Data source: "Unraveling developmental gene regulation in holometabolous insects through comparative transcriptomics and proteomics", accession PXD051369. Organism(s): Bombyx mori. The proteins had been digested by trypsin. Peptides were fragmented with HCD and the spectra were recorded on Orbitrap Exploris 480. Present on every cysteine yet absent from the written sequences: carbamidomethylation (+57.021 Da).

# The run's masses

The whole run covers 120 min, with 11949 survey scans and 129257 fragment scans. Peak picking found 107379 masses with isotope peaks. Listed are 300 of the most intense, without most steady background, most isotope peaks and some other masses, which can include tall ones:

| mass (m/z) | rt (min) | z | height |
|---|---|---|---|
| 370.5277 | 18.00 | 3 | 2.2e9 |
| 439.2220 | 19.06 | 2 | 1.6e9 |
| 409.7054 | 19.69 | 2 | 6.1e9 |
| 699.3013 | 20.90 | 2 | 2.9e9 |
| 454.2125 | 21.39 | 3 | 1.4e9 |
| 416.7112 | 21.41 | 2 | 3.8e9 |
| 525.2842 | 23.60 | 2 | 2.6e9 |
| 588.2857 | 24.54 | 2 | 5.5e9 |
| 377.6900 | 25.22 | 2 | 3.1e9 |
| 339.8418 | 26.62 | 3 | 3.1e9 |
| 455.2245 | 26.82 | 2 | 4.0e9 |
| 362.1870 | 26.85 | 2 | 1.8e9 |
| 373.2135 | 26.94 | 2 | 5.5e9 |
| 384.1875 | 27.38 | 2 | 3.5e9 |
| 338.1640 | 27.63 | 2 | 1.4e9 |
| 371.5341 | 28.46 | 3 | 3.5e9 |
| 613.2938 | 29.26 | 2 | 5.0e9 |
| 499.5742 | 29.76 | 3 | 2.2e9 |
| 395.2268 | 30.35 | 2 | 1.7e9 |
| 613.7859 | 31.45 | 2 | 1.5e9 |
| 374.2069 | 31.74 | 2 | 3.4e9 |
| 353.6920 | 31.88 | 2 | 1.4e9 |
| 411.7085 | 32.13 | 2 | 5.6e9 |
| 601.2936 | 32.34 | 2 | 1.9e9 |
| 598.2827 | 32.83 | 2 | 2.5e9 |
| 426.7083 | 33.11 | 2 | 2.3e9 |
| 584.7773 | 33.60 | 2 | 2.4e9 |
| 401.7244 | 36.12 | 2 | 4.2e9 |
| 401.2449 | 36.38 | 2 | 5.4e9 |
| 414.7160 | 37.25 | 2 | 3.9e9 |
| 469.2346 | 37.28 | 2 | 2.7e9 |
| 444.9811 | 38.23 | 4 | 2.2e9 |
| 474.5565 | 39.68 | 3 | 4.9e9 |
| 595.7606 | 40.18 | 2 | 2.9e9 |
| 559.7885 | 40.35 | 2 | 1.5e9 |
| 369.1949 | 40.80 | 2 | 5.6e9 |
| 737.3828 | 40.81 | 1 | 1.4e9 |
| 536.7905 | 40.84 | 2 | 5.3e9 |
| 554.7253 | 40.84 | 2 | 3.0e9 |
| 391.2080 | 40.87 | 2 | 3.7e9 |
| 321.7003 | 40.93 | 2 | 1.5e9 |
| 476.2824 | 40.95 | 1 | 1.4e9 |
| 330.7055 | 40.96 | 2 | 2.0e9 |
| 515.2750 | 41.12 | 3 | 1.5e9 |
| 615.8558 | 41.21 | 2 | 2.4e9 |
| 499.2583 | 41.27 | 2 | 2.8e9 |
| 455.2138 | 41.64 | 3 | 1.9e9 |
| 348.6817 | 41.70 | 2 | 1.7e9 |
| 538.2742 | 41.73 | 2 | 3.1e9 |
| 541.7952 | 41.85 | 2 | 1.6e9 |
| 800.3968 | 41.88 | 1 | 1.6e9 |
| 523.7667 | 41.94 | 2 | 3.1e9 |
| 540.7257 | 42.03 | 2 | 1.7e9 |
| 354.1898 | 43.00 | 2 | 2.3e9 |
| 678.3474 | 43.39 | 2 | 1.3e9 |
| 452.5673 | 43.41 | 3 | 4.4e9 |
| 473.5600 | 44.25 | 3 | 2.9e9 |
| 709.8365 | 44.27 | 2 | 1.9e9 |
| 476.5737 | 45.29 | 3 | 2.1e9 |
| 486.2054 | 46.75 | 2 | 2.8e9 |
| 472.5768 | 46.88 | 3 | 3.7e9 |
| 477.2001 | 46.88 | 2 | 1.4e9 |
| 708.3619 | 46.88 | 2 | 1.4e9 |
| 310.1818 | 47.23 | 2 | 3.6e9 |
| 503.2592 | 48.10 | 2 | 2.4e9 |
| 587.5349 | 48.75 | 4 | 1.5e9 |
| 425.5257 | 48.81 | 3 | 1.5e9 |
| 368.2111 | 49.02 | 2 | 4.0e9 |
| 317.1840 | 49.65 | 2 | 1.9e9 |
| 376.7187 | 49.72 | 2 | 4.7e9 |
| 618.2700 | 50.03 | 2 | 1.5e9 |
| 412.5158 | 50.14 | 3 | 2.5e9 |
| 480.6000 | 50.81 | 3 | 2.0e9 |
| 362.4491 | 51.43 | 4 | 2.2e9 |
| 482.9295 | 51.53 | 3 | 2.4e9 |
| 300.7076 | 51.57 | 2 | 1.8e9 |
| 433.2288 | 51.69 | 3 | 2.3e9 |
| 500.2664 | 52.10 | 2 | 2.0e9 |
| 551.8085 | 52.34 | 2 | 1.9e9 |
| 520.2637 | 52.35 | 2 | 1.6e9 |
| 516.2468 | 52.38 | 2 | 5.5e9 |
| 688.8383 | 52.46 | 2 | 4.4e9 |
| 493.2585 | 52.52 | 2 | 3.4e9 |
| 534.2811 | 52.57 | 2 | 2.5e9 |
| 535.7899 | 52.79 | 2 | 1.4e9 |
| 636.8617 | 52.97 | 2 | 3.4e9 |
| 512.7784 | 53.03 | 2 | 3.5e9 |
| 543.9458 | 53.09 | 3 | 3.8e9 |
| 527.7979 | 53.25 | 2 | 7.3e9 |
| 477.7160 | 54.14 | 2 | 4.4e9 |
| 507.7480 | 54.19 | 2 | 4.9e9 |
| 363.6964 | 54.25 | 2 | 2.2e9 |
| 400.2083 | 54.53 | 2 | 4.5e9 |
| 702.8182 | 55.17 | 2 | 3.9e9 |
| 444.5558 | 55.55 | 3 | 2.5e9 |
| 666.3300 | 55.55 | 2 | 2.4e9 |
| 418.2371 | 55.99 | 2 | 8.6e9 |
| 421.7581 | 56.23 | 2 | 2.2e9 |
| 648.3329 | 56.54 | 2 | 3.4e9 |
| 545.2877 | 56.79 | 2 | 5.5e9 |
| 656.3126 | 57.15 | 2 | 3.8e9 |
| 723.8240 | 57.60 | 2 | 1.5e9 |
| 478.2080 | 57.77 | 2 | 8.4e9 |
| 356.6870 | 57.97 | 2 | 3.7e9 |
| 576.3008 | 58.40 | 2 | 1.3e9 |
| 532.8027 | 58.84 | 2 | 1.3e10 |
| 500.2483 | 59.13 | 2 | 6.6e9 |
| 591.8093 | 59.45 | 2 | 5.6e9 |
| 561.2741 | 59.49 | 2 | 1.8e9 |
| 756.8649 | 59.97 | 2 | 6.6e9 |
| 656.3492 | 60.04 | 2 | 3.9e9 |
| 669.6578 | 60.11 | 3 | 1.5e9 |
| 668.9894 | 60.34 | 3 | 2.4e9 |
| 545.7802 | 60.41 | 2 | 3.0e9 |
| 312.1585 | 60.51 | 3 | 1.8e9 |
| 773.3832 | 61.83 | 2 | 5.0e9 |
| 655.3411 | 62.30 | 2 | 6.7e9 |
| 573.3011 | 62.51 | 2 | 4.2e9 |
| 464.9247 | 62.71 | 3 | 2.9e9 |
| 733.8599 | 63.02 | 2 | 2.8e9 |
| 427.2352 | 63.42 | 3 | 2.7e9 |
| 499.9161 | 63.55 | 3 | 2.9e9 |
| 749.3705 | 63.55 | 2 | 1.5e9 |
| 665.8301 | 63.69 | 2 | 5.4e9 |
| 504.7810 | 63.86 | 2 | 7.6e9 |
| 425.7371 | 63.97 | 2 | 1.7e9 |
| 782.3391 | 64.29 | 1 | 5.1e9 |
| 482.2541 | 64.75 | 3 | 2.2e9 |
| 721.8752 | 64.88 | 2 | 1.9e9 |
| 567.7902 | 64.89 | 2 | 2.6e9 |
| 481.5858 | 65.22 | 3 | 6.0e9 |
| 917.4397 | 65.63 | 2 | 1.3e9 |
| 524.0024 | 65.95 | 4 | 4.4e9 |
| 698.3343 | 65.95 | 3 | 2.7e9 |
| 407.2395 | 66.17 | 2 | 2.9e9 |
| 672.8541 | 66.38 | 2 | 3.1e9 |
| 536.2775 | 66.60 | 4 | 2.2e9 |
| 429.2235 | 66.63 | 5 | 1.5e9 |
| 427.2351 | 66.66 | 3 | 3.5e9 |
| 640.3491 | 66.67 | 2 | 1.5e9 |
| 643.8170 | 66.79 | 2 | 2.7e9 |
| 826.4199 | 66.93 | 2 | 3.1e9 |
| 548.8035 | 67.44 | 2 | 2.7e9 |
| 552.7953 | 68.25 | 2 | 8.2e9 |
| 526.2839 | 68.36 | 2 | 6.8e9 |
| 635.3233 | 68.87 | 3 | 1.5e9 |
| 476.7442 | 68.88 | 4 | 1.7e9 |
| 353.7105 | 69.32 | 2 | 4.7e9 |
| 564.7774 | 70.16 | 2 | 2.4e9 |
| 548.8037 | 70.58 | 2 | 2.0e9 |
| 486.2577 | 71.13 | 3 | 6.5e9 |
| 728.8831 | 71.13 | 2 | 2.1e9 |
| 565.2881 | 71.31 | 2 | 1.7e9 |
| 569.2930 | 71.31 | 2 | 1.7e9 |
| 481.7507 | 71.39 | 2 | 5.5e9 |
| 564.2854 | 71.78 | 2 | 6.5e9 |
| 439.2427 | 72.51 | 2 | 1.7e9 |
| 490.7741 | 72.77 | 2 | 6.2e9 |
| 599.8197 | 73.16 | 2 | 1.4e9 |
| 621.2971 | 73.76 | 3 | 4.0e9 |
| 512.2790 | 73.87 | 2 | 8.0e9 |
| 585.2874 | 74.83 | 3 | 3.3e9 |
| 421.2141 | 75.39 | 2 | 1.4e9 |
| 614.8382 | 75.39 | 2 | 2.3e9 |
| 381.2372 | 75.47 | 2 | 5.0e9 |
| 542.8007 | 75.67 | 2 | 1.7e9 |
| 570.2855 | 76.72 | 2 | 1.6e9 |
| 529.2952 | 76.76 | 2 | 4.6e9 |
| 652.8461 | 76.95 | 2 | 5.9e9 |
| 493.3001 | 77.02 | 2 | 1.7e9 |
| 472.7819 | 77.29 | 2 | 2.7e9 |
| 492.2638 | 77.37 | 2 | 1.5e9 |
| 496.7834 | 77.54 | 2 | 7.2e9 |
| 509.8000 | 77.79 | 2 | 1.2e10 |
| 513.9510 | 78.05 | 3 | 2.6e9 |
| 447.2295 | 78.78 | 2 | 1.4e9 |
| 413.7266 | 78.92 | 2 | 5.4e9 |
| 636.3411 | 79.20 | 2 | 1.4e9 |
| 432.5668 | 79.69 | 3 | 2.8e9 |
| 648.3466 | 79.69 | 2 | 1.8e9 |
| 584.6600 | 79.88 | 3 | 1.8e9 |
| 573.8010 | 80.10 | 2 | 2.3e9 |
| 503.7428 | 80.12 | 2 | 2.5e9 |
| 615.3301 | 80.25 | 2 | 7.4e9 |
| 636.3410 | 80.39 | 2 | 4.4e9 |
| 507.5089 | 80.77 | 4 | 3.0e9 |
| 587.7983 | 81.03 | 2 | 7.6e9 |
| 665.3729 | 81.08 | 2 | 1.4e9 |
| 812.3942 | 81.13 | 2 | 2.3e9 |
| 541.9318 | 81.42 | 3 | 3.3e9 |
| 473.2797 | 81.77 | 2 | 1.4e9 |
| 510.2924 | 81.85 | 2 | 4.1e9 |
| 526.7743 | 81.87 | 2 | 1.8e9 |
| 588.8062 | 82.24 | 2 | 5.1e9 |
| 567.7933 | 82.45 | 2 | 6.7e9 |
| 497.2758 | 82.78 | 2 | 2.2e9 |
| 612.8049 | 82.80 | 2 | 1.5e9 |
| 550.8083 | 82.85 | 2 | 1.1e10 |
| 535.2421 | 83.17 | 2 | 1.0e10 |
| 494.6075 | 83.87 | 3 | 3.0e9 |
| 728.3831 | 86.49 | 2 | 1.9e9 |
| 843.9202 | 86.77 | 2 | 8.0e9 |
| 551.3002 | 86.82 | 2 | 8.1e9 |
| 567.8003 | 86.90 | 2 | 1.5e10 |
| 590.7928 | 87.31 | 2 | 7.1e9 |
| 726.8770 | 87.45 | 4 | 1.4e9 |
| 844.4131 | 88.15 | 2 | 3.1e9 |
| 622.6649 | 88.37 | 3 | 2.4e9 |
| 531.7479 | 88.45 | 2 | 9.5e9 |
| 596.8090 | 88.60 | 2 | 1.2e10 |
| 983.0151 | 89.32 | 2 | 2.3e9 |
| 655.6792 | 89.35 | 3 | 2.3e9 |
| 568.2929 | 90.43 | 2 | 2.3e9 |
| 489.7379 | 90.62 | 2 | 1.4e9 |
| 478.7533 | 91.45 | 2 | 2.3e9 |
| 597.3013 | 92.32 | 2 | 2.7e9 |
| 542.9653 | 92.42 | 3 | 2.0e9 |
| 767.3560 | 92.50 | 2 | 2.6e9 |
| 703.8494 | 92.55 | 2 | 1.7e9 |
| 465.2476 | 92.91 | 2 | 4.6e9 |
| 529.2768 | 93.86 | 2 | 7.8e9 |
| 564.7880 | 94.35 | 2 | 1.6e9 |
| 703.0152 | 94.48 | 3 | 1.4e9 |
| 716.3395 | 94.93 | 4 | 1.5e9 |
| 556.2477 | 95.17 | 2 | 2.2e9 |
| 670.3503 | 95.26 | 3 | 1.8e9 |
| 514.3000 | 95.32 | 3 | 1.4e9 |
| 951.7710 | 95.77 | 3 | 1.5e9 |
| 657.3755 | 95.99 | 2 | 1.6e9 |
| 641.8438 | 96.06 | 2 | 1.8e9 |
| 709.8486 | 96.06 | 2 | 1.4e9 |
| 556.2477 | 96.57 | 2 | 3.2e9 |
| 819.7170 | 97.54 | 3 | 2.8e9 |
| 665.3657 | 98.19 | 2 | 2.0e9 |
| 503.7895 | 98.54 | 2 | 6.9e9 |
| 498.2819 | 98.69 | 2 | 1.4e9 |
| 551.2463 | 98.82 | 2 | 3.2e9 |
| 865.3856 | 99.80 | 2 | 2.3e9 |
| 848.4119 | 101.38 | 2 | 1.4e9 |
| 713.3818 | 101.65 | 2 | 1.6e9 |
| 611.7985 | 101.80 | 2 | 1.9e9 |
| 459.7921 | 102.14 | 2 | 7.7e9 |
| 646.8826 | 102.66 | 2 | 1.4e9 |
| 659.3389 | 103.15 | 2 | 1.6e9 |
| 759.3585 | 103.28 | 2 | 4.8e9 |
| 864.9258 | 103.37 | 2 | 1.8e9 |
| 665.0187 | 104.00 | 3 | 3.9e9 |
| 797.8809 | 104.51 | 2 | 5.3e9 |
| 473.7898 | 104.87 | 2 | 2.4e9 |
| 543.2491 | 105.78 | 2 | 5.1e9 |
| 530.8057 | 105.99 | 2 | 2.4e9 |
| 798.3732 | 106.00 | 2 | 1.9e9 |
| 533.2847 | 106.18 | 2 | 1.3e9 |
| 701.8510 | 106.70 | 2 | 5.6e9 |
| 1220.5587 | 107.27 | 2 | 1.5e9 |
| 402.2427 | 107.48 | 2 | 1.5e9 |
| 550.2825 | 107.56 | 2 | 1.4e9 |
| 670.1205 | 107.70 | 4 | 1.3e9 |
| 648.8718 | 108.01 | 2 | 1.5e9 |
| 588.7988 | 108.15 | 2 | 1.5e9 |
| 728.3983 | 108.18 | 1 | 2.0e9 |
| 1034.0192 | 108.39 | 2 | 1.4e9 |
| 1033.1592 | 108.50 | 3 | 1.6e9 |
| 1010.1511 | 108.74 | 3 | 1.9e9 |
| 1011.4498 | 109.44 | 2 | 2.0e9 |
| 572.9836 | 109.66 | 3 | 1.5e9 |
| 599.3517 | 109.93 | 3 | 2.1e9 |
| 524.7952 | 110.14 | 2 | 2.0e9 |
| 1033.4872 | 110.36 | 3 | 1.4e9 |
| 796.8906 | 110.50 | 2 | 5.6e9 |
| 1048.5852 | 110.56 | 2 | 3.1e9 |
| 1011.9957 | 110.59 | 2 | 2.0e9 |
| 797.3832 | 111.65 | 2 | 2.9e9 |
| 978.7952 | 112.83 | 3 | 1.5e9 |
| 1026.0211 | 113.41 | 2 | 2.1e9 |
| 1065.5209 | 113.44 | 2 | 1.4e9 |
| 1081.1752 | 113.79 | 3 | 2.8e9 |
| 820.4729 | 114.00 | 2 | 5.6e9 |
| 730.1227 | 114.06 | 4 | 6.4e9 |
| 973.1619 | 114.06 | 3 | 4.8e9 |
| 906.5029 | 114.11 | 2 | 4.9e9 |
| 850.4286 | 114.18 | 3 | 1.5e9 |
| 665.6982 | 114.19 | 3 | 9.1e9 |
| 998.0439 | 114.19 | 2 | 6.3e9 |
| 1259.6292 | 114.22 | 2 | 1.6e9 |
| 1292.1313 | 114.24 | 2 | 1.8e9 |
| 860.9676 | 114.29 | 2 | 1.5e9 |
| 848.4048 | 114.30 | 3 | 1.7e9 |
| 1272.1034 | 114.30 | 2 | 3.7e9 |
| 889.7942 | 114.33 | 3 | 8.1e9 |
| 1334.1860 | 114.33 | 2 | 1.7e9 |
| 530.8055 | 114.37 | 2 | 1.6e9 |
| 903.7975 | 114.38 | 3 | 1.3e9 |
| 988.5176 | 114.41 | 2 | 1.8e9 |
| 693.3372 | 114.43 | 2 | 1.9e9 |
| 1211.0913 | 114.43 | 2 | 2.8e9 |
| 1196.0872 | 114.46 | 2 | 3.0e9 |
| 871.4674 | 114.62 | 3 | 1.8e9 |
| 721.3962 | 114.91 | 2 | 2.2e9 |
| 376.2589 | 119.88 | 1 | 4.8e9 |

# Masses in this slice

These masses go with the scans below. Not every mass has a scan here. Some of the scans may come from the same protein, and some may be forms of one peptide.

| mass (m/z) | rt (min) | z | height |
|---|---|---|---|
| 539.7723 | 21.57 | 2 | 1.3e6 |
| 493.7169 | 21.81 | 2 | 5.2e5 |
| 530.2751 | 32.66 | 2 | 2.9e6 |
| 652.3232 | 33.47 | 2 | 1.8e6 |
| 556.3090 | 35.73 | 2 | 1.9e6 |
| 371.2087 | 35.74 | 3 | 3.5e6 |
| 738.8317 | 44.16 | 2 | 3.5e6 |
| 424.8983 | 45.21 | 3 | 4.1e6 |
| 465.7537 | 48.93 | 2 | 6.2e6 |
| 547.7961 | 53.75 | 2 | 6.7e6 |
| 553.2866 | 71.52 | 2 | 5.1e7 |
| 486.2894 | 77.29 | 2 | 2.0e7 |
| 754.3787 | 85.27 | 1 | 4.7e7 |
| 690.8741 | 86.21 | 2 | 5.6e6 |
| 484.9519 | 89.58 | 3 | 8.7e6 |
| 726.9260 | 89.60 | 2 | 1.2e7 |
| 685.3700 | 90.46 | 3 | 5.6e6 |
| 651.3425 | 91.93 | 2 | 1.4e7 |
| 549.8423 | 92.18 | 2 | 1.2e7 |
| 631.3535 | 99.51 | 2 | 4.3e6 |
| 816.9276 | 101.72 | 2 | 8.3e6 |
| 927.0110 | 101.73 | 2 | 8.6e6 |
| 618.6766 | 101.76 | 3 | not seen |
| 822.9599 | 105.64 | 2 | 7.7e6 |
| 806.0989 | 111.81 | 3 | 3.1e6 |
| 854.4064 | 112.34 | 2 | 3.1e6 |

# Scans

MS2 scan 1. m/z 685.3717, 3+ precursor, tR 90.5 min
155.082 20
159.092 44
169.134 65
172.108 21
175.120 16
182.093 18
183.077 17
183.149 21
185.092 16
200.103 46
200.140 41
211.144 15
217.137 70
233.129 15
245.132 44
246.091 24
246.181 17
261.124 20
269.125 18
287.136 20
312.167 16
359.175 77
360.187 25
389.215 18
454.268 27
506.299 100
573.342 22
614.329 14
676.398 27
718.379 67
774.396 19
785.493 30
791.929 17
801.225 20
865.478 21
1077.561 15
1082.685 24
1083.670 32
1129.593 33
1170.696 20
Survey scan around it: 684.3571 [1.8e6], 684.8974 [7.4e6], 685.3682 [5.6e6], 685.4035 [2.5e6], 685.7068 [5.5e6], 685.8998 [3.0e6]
Assignments: y2 at 246.181, y4 at 506.299, y6 at 718.379, y10 at 1129.593, y14²⁺ at 791.929, b2 at 245.132, b3 at 359.175, a2 at 217.137, int PLKD at 454.268
Best candidate: IMNIPLKDPTNVPDPYVK (very likely)

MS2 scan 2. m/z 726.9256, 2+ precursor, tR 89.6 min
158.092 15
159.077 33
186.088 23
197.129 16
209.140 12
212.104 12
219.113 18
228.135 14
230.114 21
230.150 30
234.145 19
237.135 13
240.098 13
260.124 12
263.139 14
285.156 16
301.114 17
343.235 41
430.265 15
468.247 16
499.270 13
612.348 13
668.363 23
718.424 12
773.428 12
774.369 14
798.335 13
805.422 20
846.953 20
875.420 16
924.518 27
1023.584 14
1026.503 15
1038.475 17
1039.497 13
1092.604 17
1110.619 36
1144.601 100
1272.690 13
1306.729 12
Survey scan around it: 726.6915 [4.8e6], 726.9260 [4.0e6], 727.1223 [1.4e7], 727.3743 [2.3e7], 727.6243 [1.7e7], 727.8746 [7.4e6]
Assignments: y3 at 343.235, y4 at 430.265, b8 at 924.518, b9 at 1023.584, b10 at 1110.619, b12 at 1306.729, b2-NH3 at 237.135, b10-H2O at 1092.604
Best candidate: RPIDLISEVSPVK (very likely)
Probably co-isolated: SATQGNQQINAVFATTKPEIHSLSFSK (4+, m/z 726.88): b2 at 159.077, y2 at 234.145, b3 at 260.124, y4 at 468.247, y6 at 668.363, y7 at 805.422, y10 at 1144.601, y11 at 1272.690

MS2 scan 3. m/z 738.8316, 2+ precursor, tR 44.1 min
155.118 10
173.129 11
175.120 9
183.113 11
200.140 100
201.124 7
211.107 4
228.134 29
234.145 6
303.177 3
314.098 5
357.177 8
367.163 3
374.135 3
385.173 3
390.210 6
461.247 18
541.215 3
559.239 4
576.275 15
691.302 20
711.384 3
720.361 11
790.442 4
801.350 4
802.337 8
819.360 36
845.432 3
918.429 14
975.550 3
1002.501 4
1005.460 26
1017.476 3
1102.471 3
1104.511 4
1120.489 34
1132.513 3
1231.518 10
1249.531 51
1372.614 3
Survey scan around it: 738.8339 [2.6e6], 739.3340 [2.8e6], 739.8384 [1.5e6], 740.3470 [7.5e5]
Assignments: y1 at 175.120, y2 at 303.177, y3 at 390.210, y4 at 461.247, y5 at 576.275, y6 at 691.302, y7 at 819.360, y8 at 918.429, y9 at 1005.460, y10 at 1120.489, y11 at 1249.531, b2 at 228.134, b3 at 357.177, b5 at 559.239, y7-H2O at 801.350, y7-NH3 at 802.337, y10-H2O at 1102.471, y11-H2O at 1231.518, b2-NH3 at 211.107, a2 at 200.140
Best candidate: NIEDSVQDDASQR (near certain)

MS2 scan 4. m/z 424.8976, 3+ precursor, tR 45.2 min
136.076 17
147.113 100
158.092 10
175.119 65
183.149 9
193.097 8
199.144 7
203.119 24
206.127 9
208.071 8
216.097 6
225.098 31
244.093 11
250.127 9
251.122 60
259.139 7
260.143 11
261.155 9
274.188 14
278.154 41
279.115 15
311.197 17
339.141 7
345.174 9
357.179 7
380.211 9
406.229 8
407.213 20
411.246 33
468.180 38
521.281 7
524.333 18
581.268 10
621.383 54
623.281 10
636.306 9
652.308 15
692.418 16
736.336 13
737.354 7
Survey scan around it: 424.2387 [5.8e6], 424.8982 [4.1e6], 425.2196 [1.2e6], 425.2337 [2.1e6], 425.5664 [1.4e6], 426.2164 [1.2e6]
Assignments: y1 at 175.119, y2 at 274.188, y3 at 411.246, y3²⁺ at 206.127, y4 at 524.333, y5 at 621.383, y5²⁺ at 311.197, y6 at 692.418, b2 at 225.098, b3 at 339.141, b4 at 468.180, b5 at 581.268, b6 at 652.308, y1-NH3 at 158.092, int NE-CO at 216.097, int NE at 244.093, int NEL at 357.179
Best candidate: SHNELAPLHVR (near certain)

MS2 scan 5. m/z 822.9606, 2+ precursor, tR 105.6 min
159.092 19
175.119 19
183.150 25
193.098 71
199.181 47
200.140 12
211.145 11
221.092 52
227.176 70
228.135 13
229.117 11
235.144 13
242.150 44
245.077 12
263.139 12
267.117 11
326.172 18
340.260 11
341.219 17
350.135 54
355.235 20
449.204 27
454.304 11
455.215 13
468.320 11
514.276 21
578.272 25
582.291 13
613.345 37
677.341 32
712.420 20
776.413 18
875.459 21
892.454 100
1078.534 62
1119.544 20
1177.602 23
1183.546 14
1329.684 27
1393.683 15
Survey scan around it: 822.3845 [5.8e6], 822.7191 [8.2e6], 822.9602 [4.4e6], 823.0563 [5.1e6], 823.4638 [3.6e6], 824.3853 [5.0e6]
Assignments: y5 at 582.291, y8 at 892.454, y9 at 1078.534, y10 at 1177.602, b2 at 227.176, b3 at 340.260, b4 at 468.320, y2-H2O at 200.140, a2 at 199.181, int LQV at 341.219, int LLQ at 355.235, int LLQV at 454.304, W immonium at 159.092
Best candidate: ILLQVWPNVNSYAK (very likely)
Probably co-isolated: GYEVVYMTEPIDEYVVQQM(+15.99)R (3+, m/z 822.38): y1 at 175.119, b2 at 221.092, b3 at 350.135, b4 at 449.204, y4 at 578.272, y5 at 677.341, y6 at 776.413, y9 at 1183.546, y11 at 1393.683

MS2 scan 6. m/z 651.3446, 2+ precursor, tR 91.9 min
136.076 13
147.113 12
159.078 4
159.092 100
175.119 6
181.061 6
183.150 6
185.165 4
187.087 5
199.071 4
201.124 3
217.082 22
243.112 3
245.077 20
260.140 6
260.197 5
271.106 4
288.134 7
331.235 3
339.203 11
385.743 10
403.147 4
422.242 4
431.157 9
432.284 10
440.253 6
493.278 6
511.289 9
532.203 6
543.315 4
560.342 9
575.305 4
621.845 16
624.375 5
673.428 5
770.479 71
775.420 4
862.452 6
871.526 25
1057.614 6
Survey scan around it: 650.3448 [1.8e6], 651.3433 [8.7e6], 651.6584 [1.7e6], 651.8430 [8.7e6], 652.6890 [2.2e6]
Assignments: y1 at 147.113, y2 at 260.197, y3 at 331.235, y4 at 432.284, y5 at 560.342, y6 at 673.428, y7 at 770.479, y7²⁺ at 385.743, y8 at 871.526, y9 at 1057.614, b2 at 245.077, b3 at 431.157, b4 at 532.203, y5-NH3 at 543.315, a2 at 217.082, int WT-CO at 260.140, int WT at 288.134, int PIQ at 339.203, int TPIQ at 440.253, int PIQTA at 511.289, int PIQTAL at 624.375, W immonium at 159.092
Best candidate: DEWTPIQTALK (very likely)

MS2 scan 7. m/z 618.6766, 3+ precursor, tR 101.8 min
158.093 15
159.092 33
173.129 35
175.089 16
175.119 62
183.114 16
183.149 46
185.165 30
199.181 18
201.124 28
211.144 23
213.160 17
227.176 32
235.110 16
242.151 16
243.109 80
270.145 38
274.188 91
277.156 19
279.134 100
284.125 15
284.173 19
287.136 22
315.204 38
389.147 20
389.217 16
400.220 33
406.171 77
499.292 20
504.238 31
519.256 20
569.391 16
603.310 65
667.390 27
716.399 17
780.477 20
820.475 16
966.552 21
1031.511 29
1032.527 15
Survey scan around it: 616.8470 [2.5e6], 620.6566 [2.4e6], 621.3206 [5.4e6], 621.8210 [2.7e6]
Assignments: y1 at 175.119, y2 at 274.188, y3 at 389.217, y4 at 504.238, y5 at 603.310, y6 at 716.399, y9 at 1031.511, b2 at 201.124, b4 at 400.220, y1-NH3 at 158.093, b2-H2O at 183.114, a2 at 173.129, int SAQ at 287.136
Best candidate: ISAQLVPISNNLVDDVR with an M+1 precursor (near certain)

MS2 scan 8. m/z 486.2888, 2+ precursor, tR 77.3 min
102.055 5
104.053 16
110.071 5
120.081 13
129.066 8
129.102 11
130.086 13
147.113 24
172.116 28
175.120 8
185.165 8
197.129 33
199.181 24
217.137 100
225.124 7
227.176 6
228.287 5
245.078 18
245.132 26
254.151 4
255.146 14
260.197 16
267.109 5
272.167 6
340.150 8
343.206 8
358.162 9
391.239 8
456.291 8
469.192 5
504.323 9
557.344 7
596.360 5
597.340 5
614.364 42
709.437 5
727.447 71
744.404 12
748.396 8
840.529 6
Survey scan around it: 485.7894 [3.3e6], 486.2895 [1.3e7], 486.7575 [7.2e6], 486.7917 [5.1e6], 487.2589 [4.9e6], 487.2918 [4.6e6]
Assignments: y1 at 175.120, y2 at 272.167, y3 at 343.206, y4 at 456.291, y5 at 557.344, y6 at 614.364, y7 at 727.447, y8 at 840.529, b2 at 245.132, y2-NH3 at 255.146, y6-H2O at 596.360, y6-NH3 at 597.340, y7-H2O at 709.437, a2 at 217.137, int IL-CO at 199.181, int IL at 227.176, M immonium at 104.053
Best candidate: MILGTIAPR (near certain)

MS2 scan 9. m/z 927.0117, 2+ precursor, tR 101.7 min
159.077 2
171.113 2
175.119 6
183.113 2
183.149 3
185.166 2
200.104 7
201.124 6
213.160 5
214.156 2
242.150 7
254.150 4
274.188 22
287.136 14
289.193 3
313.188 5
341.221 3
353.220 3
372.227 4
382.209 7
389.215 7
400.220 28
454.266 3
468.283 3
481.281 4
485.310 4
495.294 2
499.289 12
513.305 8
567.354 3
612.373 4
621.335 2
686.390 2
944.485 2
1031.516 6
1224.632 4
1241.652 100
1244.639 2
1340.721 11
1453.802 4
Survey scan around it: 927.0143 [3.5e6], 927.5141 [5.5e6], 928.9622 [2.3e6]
Assignments: y1 at 175.119, y2 at 274.188, y3 at 389.215, y8 at 944.485, y9 at 1031.516, y11 at 1241.652, y11²⁺ at 621.335, y12 at 1340.721, y13 at 1453.802, b2 at 201.124, b4 at 400.220, b5 at 513.305, b6 at 612.373, y11-NH3 at 1224.632, b2-H2O at 183.113, b3-H2O at 254.150, b4-H2O at 382.209, b5-H2O at 495.294, a4 at 372.227, a5 at 485.310, int SA at 159.077, int LV-CO at 185.166, int AQ at 200.104, int LV at 213.160, int QL-CO at 214.156, int QL at 242.150, int SAQ at 287.136, int AQL at 313.188, int QLV at 341.221
Best candidate: ISAQLVPISNNLVDDVR (near certain)

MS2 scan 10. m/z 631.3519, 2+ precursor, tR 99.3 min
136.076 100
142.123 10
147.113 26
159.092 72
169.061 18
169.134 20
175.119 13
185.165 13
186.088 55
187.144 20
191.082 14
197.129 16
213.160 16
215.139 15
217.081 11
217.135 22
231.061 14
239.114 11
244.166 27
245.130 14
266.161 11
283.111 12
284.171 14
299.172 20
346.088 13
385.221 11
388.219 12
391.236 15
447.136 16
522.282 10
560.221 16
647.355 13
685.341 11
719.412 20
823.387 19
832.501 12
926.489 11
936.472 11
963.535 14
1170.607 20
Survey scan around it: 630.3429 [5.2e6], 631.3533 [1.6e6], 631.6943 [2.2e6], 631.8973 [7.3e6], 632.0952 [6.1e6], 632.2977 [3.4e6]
Assignments: y1 at 147.113, y2 at 244.166, y3 at 391.236, y7 at 719.412, y8 at 832.501, y9 at 963.535, b2 at 186.088, b3 at 299.172, b2-NH3 at 169.061
Best candidate: GQIMIGSALFPK (near certain)
Probably co-isolated: ITDDDLTM(+15.99)YWDDVKEQPFLQYHTHK (5+, m/z 631.69): b2 at 215.139, y2 at 284.171, y3 at 385.221, y4 at 522.282, b5 at 560.221, y5 at 685.341, y7 at 926.489, y9 at 1170.607

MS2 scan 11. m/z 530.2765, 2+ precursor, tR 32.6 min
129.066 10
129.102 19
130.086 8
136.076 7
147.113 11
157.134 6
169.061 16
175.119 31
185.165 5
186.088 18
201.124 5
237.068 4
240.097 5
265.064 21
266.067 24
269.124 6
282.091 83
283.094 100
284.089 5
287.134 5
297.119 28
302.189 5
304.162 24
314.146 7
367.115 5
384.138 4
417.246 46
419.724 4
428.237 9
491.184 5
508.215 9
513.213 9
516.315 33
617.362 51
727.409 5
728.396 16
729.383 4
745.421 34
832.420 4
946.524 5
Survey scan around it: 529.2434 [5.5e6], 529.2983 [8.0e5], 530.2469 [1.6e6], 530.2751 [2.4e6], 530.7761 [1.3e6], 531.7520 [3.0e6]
Assignments: y1 at 175.119, y2 at 304.162, y3 at 417.246, y4 at 516.315, y5 at 617.362, y6 at 745.421, y6-H2O at 727.409, y6-NH3 at 728.396, y7-H2O²⁺ at 428.237, b2-H2O at 169.061, b3-H2O at 297.119, a3 at 287.134, int GQ at 186.088, int TV at 201.124, int GQQ at 314.146
Best candidate: EGQQTVIER (near certain)

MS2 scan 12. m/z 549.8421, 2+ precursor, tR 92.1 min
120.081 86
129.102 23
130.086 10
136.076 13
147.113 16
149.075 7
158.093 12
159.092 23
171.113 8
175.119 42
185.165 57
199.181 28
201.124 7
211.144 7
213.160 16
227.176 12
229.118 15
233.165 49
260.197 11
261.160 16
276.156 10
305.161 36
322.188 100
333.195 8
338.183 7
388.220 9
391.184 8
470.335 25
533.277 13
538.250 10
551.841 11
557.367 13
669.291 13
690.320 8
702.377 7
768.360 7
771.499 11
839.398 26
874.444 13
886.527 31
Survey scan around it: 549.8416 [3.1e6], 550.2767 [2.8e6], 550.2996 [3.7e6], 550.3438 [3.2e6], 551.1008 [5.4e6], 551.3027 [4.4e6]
Assignments: y1 at 147.113, y2 at 260.197, y4 at 470.335, y5 at 557.367, y7 at 771.499, y8 at 886.527, b2 at 213.160, y1-H2O at 129.102, y1-NH3 at 130.086, a2 at 185.165
Best candidate: VLDTLSPILK (near certain)
Probably co-isolated: FIAVMFDEK (2+, m/z 550.28): b2 at 261.160, y2 at 276.156, y3 at 391.184, y4 at 538.250, y5 at 669.291, y6 at 768.360, y7 at 839.398

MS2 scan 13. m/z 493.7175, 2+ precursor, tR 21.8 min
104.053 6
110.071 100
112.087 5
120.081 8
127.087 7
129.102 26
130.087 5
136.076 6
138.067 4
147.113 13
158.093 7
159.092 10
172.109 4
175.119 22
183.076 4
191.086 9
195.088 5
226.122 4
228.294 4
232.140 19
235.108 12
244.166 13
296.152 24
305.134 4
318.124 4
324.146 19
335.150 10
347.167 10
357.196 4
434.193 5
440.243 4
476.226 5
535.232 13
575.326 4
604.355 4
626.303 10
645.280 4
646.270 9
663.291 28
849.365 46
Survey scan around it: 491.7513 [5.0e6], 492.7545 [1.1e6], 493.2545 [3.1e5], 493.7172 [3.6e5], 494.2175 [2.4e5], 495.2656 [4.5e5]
Assignments: y1 at 175.119, y2 at 335.150, y4 at 535.232, y5 at 663.291, y6 at 849.365, b2 at 324.146, y1-NH3 at 158.093, y2-NH3 at 318.124, y5-H2O at 645.280, y5-NH3 at 646.270, b3-H2O at 434.193, a2 at 296.152, H immonium at 110.071, R-NH3 immonium at 112.087, W immonium at 159.092
Best candidate: HWQAECR (near certain)

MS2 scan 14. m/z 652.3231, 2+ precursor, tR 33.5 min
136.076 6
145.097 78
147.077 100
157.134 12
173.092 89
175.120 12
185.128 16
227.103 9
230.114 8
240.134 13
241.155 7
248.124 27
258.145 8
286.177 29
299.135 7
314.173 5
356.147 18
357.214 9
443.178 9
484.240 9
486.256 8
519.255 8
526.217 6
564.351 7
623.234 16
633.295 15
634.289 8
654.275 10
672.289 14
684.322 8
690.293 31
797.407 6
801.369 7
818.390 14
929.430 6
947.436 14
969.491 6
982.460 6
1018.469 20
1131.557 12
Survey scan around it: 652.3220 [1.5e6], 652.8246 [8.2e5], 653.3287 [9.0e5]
Assignments: y1 at 147.077, y2 at 248.124, y6 at 690.293, y7 at 818.390, y8 at 947.436, y9 at 1018.469, y10 at 1131.557, b2 at 173.092, b3 at 286.177, b4 at 357.214, b5 at 486.256, b9 at 969.491, y2-H2O at 230.114, y6-H2O at 672.289, y7-NH3 at 801.369, y8-H2O at 929.430, a2 at 145.097, int AL-CO at 157.134, int AL at 185.128, int PE at 227.103, int EK-H2O at 240.134, int EK at 258.145, int LAE at 314.173, int PEE at 356.147, int PEES at 443.178, int EKPE at 484.240
Best candidate: TALAEKPEESTQ (near certain)

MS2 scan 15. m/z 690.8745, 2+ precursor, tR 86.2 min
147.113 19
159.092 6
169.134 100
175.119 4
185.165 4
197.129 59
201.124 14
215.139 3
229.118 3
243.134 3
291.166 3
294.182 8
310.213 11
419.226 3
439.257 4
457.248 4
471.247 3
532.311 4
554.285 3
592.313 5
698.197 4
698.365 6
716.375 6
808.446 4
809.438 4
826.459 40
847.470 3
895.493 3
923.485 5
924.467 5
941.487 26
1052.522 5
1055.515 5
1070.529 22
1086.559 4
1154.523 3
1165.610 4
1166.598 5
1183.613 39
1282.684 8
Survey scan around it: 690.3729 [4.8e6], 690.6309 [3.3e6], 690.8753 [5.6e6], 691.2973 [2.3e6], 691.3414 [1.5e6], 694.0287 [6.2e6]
Assignments: y1 at 147.113
Best candidate: HEDLIEIVAVDK (toss-up)

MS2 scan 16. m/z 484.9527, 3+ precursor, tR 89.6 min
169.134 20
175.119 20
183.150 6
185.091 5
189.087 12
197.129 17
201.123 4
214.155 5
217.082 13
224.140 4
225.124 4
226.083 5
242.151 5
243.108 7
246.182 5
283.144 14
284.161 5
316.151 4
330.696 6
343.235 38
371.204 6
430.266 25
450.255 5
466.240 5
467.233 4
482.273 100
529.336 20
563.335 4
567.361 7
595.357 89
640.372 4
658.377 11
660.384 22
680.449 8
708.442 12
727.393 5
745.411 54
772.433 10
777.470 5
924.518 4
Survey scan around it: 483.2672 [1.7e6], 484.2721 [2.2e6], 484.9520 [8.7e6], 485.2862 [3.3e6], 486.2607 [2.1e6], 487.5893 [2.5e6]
Same neutral mass as scan 2, at another charge and at about the same time. Recurring here: scan 2's b8, y3 and y4.
Assignments: y2 at 246.182, y3 at 343.235, y4 at 430.266, y5 at 529.336, y6 at 658.377, y7 at 745.411, b4 at 482.273, b5 at 595.357, b6 at 708.442, b8 at 924.518, y6-H2O at 640.372, b3-H2O²⁺ at 175.119, b7-H2O at 777.470, a5 at 567.361, a6 at 680.449, int PV-CO at 169.134, int SP at 185.091, int SE-CO at 189.087, int PV at 197.129, int IS at 201.123, int SE at 217.082, int VSP at 284.161, int SEV at 316.151
Best candidate: RPIDLISEVSPVK (near certain)

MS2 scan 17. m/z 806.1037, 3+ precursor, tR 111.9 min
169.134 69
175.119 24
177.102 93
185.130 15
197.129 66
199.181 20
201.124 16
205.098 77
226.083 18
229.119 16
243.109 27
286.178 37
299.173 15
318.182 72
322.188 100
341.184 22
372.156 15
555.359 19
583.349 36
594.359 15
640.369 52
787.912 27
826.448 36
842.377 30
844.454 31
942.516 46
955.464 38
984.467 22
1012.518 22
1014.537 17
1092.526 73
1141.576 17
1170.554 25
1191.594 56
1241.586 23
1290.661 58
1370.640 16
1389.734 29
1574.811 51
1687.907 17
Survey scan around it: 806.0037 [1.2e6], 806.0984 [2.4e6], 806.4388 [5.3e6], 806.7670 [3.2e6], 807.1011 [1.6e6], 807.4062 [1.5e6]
Assignments: y1 at 175.119, y2 at 322.188, y6 at 842.377, y7 at 955.464, y8 at 1092.526, y9 at 1191.594, y10 at 1290.661, y11 at 1389.734, y13 at 1574.811, y13²⁺ at 787.912, y14 at 1687.907, y14²⁺ at 844.454, y16²⁺ at 942.516, y18²⁺ at 1014.537, b2 at 205.098, b3 at 318.182, a2 at 177.102, int PV-CO at 169.134, int LA at 185.130, int PV at 197.129, int NQ at 243.109, int IGQ at 299.173, int GSPV at 341.184, int PVIGQV at 594.359
Best candidate: GFLAGSPVIGQVVVHLNQYDFR (very likely)

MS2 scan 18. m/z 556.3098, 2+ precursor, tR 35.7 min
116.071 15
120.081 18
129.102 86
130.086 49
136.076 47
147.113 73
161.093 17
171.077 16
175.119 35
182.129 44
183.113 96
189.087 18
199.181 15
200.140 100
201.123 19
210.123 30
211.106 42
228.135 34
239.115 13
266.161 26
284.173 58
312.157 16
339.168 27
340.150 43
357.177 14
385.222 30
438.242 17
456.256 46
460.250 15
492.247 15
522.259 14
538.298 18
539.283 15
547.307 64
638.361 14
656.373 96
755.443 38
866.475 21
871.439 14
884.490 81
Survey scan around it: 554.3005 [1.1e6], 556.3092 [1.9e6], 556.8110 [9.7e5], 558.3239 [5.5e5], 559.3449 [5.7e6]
Assignments: y1 at 147.113, y2 at 284.173, y3 at 385.222, y4 at 456.256, y7 at 755.443, y8 at 884.490, b2 at 228.135, b3 at 357.177, b6 at 656.373, y1-H2O at 129.102, y1-NH3 at 130.086, y2-H2O at 266.161, y5-NH3 at 538.298, y8-H2O at 866.475, b2-H2O at 210.123, b2-NH3 at 211.106, b3-H2O at 339.168, b3-NH3 at 340.150, b4-H2O at 438.242, b5-H2O at 539.283, b6-H2O at 638.361, a2 at 200.140, precursor-H2O²⁺ at 547.307, int VT-H2O at 183.113, int VT at 201.123, int TH at 239.115
Best candidate: QVEVTVATHK (near certain)

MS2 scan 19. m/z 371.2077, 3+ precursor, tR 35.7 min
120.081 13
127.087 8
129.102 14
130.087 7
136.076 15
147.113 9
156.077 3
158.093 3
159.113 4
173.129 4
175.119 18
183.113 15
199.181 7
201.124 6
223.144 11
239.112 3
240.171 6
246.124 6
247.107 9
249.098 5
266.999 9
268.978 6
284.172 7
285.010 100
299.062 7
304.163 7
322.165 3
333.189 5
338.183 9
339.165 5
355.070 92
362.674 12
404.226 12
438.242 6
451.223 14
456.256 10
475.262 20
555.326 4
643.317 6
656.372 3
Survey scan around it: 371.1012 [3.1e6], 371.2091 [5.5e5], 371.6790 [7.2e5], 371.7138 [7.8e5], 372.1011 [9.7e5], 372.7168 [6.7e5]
Same neutral mass as scan 18, at another charge and at about the same time. Shared peaks include that scan's y1, y2 and y4.
Assignments: y1 at 147.113, y2 at 284.172, y4 at 456.256, y5 at 555.326, y1-H2O at 129.102, y1-NH3 at 130.087, b3-H2O at 339.165
Best candidate: QVEVTVATHK (very likely)

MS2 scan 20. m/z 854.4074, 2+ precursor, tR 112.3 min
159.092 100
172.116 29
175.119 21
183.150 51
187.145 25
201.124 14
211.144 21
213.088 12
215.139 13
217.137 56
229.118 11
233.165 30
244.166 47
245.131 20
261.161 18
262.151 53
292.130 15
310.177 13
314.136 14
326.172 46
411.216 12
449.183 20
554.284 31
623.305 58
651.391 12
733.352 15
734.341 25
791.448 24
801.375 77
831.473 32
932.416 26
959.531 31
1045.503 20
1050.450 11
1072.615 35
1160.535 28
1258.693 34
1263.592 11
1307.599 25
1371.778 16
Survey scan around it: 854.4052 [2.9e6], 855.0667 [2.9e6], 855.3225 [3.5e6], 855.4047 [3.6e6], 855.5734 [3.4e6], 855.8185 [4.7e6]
Assignments: y7 at 801.375, y8 at 932.416, y9 at 1045.503, y10 at 1160.535, y11 at 1307.599, b2 at 215.139, a2 at 187.145, int WFD at 449.183, W immonium at 159.092
Best candidate: TLWFDLMPETSPRD (very likely)

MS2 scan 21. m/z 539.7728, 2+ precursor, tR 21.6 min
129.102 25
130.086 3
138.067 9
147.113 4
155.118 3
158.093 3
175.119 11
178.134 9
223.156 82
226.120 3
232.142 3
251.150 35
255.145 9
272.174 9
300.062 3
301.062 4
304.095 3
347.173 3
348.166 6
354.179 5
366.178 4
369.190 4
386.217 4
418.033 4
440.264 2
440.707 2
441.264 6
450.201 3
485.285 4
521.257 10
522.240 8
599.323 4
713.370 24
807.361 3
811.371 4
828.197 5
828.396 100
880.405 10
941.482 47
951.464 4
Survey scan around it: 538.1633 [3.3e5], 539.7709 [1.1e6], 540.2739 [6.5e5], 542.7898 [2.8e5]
Assignments: y1 at 175.119, y2 at 272.174, y3 at 386.217, y4 at 485.285, y5 at 599.323, y6 at 713.370, y7 at 828.396, y8 at 941.482, b2 at 251.150, b3 at 366.178, b6²⁺ at 347.173, y1-NH3 at 158.093, y2-NH3 at 255.145, y3-NH3 at 369.190, y7-NH3 at 811.371, b3-H2O at 348.166, a2 at 223.156
Best candidate: HIDNNVNPR (near certain)

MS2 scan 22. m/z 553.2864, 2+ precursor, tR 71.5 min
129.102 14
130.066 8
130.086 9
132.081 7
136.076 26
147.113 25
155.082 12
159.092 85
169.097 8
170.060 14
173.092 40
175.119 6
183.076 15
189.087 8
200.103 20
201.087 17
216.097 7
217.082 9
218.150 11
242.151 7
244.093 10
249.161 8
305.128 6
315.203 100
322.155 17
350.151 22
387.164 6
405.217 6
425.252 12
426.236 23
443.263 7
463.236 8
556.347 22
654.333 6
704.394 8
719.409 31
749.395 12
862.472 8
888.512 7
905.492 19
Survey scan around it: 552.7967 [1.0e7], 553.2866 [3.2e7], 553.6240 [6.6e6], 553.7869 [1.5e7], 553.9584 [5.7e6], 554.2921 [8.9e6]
Assignments: y1 at 175.119, y6 at 749.395, y7 at 862.472, b2 at 244.093, a2 at 216.097
Best candidate: NEIELQGFR (toss-up)
Probably co-isolated: AQWYLQPAK (2+, m/z 552.80): y1 at 147.113, b2 at 200.103, y2 at 218.150, y3 at 315.203, y4 at 443.263, y5 at 556.347, y6 at 719.409, y7 at 905.492

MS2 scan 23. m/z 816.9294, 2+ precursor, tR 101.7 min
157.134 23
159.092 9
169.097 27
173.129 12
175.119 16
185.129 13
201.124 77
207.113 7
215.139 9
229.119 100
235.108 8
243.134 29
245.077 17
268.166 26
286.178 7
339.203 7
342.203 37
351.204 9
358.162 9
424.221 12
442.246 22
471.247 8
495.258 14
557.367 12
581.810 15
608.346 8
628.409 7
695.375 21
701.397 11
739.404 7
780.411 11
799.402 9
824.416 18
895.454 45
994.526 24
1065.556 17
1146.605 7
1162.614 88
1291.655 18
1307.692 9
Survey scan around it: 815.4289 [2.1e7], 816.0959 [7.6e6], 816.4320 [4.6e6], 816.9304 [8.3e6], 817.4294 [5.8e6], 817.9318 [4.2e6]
Assignments: y3 at 424.221, y4 at 495.258, y5 at 608.346, y6 at 695.375, y7 at 824.416, y8 at 895.454, y9 at 994.526, y10 at 1065.556, y11 at 1162.614, y11²⁺ at 581.810, y12 at 1291.655, b2 at 229.119, b3 at 342.203, b4 at 471.247, a2 at 201.124, int LA-CO at 157.134, int PA at 169.097, int LA at 185.129, int IE-CO at 215.139, int IE at 243.134, int PAV at 268.166, int PAVA at 339.203
Best candidate: DLIEPAVAESLANYK (near certain)
Probably co-isolated: DELECNMLAPSLLK (2+, m/z 816.90): b2 at 245.077, b3 at 358.162, y5 at 557.367, y6 at 628.409, y10 at 1146.605

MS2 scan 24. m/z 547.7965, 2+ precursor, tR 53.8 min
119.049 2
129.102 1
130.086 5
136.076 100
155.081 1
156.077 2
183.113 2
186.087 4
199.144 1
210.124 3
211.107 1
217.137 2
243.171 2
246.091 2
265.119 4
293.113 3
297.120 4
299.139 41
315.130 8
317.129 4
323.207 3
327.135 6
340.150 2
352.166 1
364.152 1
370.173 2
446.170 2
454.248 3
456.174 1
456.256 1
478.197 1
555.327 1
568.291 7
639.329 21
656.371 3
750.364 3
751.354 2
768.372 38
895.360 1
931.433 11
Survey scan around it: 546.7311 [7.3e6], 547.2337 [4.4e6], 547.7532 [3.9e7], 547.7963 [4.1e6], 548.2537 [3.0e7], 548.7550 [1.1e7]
Compared with scan 18, the neutral mass is about 17.03 Da lighter. Shared peaks include that scan's y4. Moved by the same mass: scan 18's b2 to 211.107, b3 to 340.150.
Assignments: y4 at 456.256, y5 at 555.327, y6 at 656.371, b2 at 211.107, b3 at 340.150, b6 at 639.329, y1-H2O at 129.102, y1-NH3 at 130.086, a2 at 183.113
Best candidate: (-17.03)-QVEVTVATHK (very likely)

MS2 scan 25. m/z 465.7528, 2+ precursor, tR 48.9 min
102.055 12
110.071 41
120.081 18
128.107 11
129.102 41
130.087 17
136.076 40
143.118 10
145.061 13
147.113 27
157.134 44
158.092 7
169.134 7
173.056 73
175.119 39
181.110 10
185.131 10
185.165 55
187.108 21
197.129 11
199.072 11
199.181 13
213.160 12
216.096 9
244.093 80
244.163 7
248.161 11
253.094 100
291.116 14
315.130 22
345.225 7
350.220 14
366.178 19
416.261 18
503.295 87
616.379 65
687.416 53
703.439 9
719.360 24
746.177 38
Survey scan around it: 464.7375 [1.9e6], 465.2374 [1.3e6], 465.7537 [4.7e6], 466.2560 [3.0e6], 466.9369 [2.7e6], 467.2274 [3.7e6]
Assignments: y1 at 175.119, y3 at 345.225, y4 at 416.261, y5 at 503.295, y6 at 616.379, y7 at 687.416, b2 at 173.056, b3 at 244.093, b4 at 315.130, y1-NH3 at 158.092, a2 at 145.061, a3 at 216.096
Best candidate: DGAALSAAVR (near certain)

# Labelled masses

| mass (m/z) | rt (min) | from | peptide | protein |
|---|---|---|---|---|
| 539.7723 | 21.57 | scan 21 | HIDNNVNPR | Extended synaptotagmin-2 (A0A8R2R4Z5) |
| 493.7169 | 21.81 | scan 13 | HWQAECR | Nuclear pore complex protein Nup85 (A0A8R2AI27) |
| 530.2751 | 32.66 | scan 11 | EGQQTVIER | Xaa-Pro aminopeptidase ApepP (A0A8R1WEG3) |
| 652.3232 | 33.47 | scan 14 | TALAEKPEESTQ | Nuclear pore complex protein Nup85 (A0A8R2AI27) |
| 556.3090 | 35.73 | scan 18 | QVEVTVATHK | Extended synaptotagmin-2 (A0A8R2R4Z5) |
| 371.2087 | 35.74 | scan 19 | QVEVTVATHK | Extended synaptotagmin-2 (A0A8R2R4Z5) |
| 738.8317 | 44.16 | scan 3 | NIEDSVQDDASQR | Extended synaptotagmin-2 (A0A8R2R4Z5) |
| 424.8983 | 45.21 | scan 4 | SHNELAPLHVR | Xaa-Pro aminopeptidase ApepP (A0A8R1WEG3) |
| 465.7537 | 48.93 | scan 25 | DGAALSAAVR | Nuclear pore complex protein Nup85 (A0A8R2AI27) |
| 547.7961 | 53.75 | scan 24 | (-17.03)-QVEVTVATHK | Extended synaptotagmin-2 (A0A8R2R4Z5) |
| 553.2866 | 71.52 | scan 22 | NEIELQGFR (only a guess) | Xaa-Pro aminopeptidase ApepP (A0A8R1WEG3), if the peptide is right |
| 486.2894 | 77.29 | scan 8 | MILGTIAPR | Extended synaptotagmin-2 (A0A8R2R4Z5) |
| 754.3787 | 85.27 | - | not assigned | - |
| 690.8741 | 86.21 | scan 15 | HEDLIEIVAVDK (uncertain) | Xaa-Pro aminopeptidase ApepP (A0A8R1WEG3), if the peptide is right |
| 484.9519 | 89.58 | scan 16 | RPIDLISEVSPVK | Xaa-Pro aminopeptidase ApepP (A0A8R1WEG3) |
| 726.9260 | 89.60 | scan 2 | RPIDLISEVSPVK | Xaa-Pro aminopeptidase ApepP (A0A8R1WEG3) |
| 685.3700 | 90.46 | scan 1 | IMNIPLKDPTNVPDPYVK | Extended synaptotagmin-2 (A0A8R2R4Z5) |
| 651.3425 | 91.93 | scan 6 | DEWTPIQTALK | Xaa-Pro aminopeptidase ApepP (A0A8R1WEG3) |
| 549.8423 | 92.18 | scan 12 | VLDTLSPILK | Xaa-Pro aminopeptidase ApepP (A0A8R1WEG3) |
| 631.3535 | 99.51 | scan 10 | GQIMIGSALFPK | Xaa-Pro aminopeptidase ApepP (A0A8R1WEG3) |
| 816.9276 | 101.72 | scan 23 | DLIEPAVAESLANYK | Extended synaptotagmin-2 (A0A8R2R4Z5) |
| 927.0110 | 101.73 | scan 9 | ISAQLVPISNNLVDDVR | Xaa-Pro aminopeptidase ApepP (A0A8R1WEG3) |
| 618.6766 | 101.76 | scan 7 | ISAQLVPISNNLVDDVR with an M+1 precursor | Xaa-Pro aminopeptidase ApepP (A0A8R1WEG3) |
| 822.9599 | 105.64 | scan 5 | ILLQVWPNVNSYAK | Extended synaptotagmin-2 (A0A8R2R4Z5) |
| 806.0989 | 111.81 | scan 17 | GFLAGSPVIGQVVVHLNQYDFR | Extended synaptotagmin-2 (A0A8R2R4Z5) |
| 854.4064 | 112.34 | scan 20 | TLWFDLMPETSPRD | Extended synaptotagmin-2 (A0A8R2R4Z5) |

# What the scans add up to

- Scans 1, 3, 5, 8, 17, 18, 19, 20, 21, 23 and 24: 9 peptides of Extended synaptotagmin-2 (A0A8R2R4Z5). These scans cover residues 116-129, 134-148, 157-165, 342-350, 636-648, 715-732, 775-806 and 810-823 of its 823 residues.
- Scans 2, 4, 6, 7, 9, 10, 11, 12 and 16: 7 peptides of Xaa-Pro aminopeptidase ApepP (A0A8R1WEG3). These scans cover residues 156-166, 168-184, 195-205, 342-354, 440-448, 491-502 and 644-653 of its 674 residues. Scans 15 and 22 may belong here too.
- Scans 13, 14 and 25: 3 peptides of Nuclear pore complex protein Nup85 (A0A8R2AI27). These scans cover residues 272-278, 496-505 and 643-654 of its 654 residues.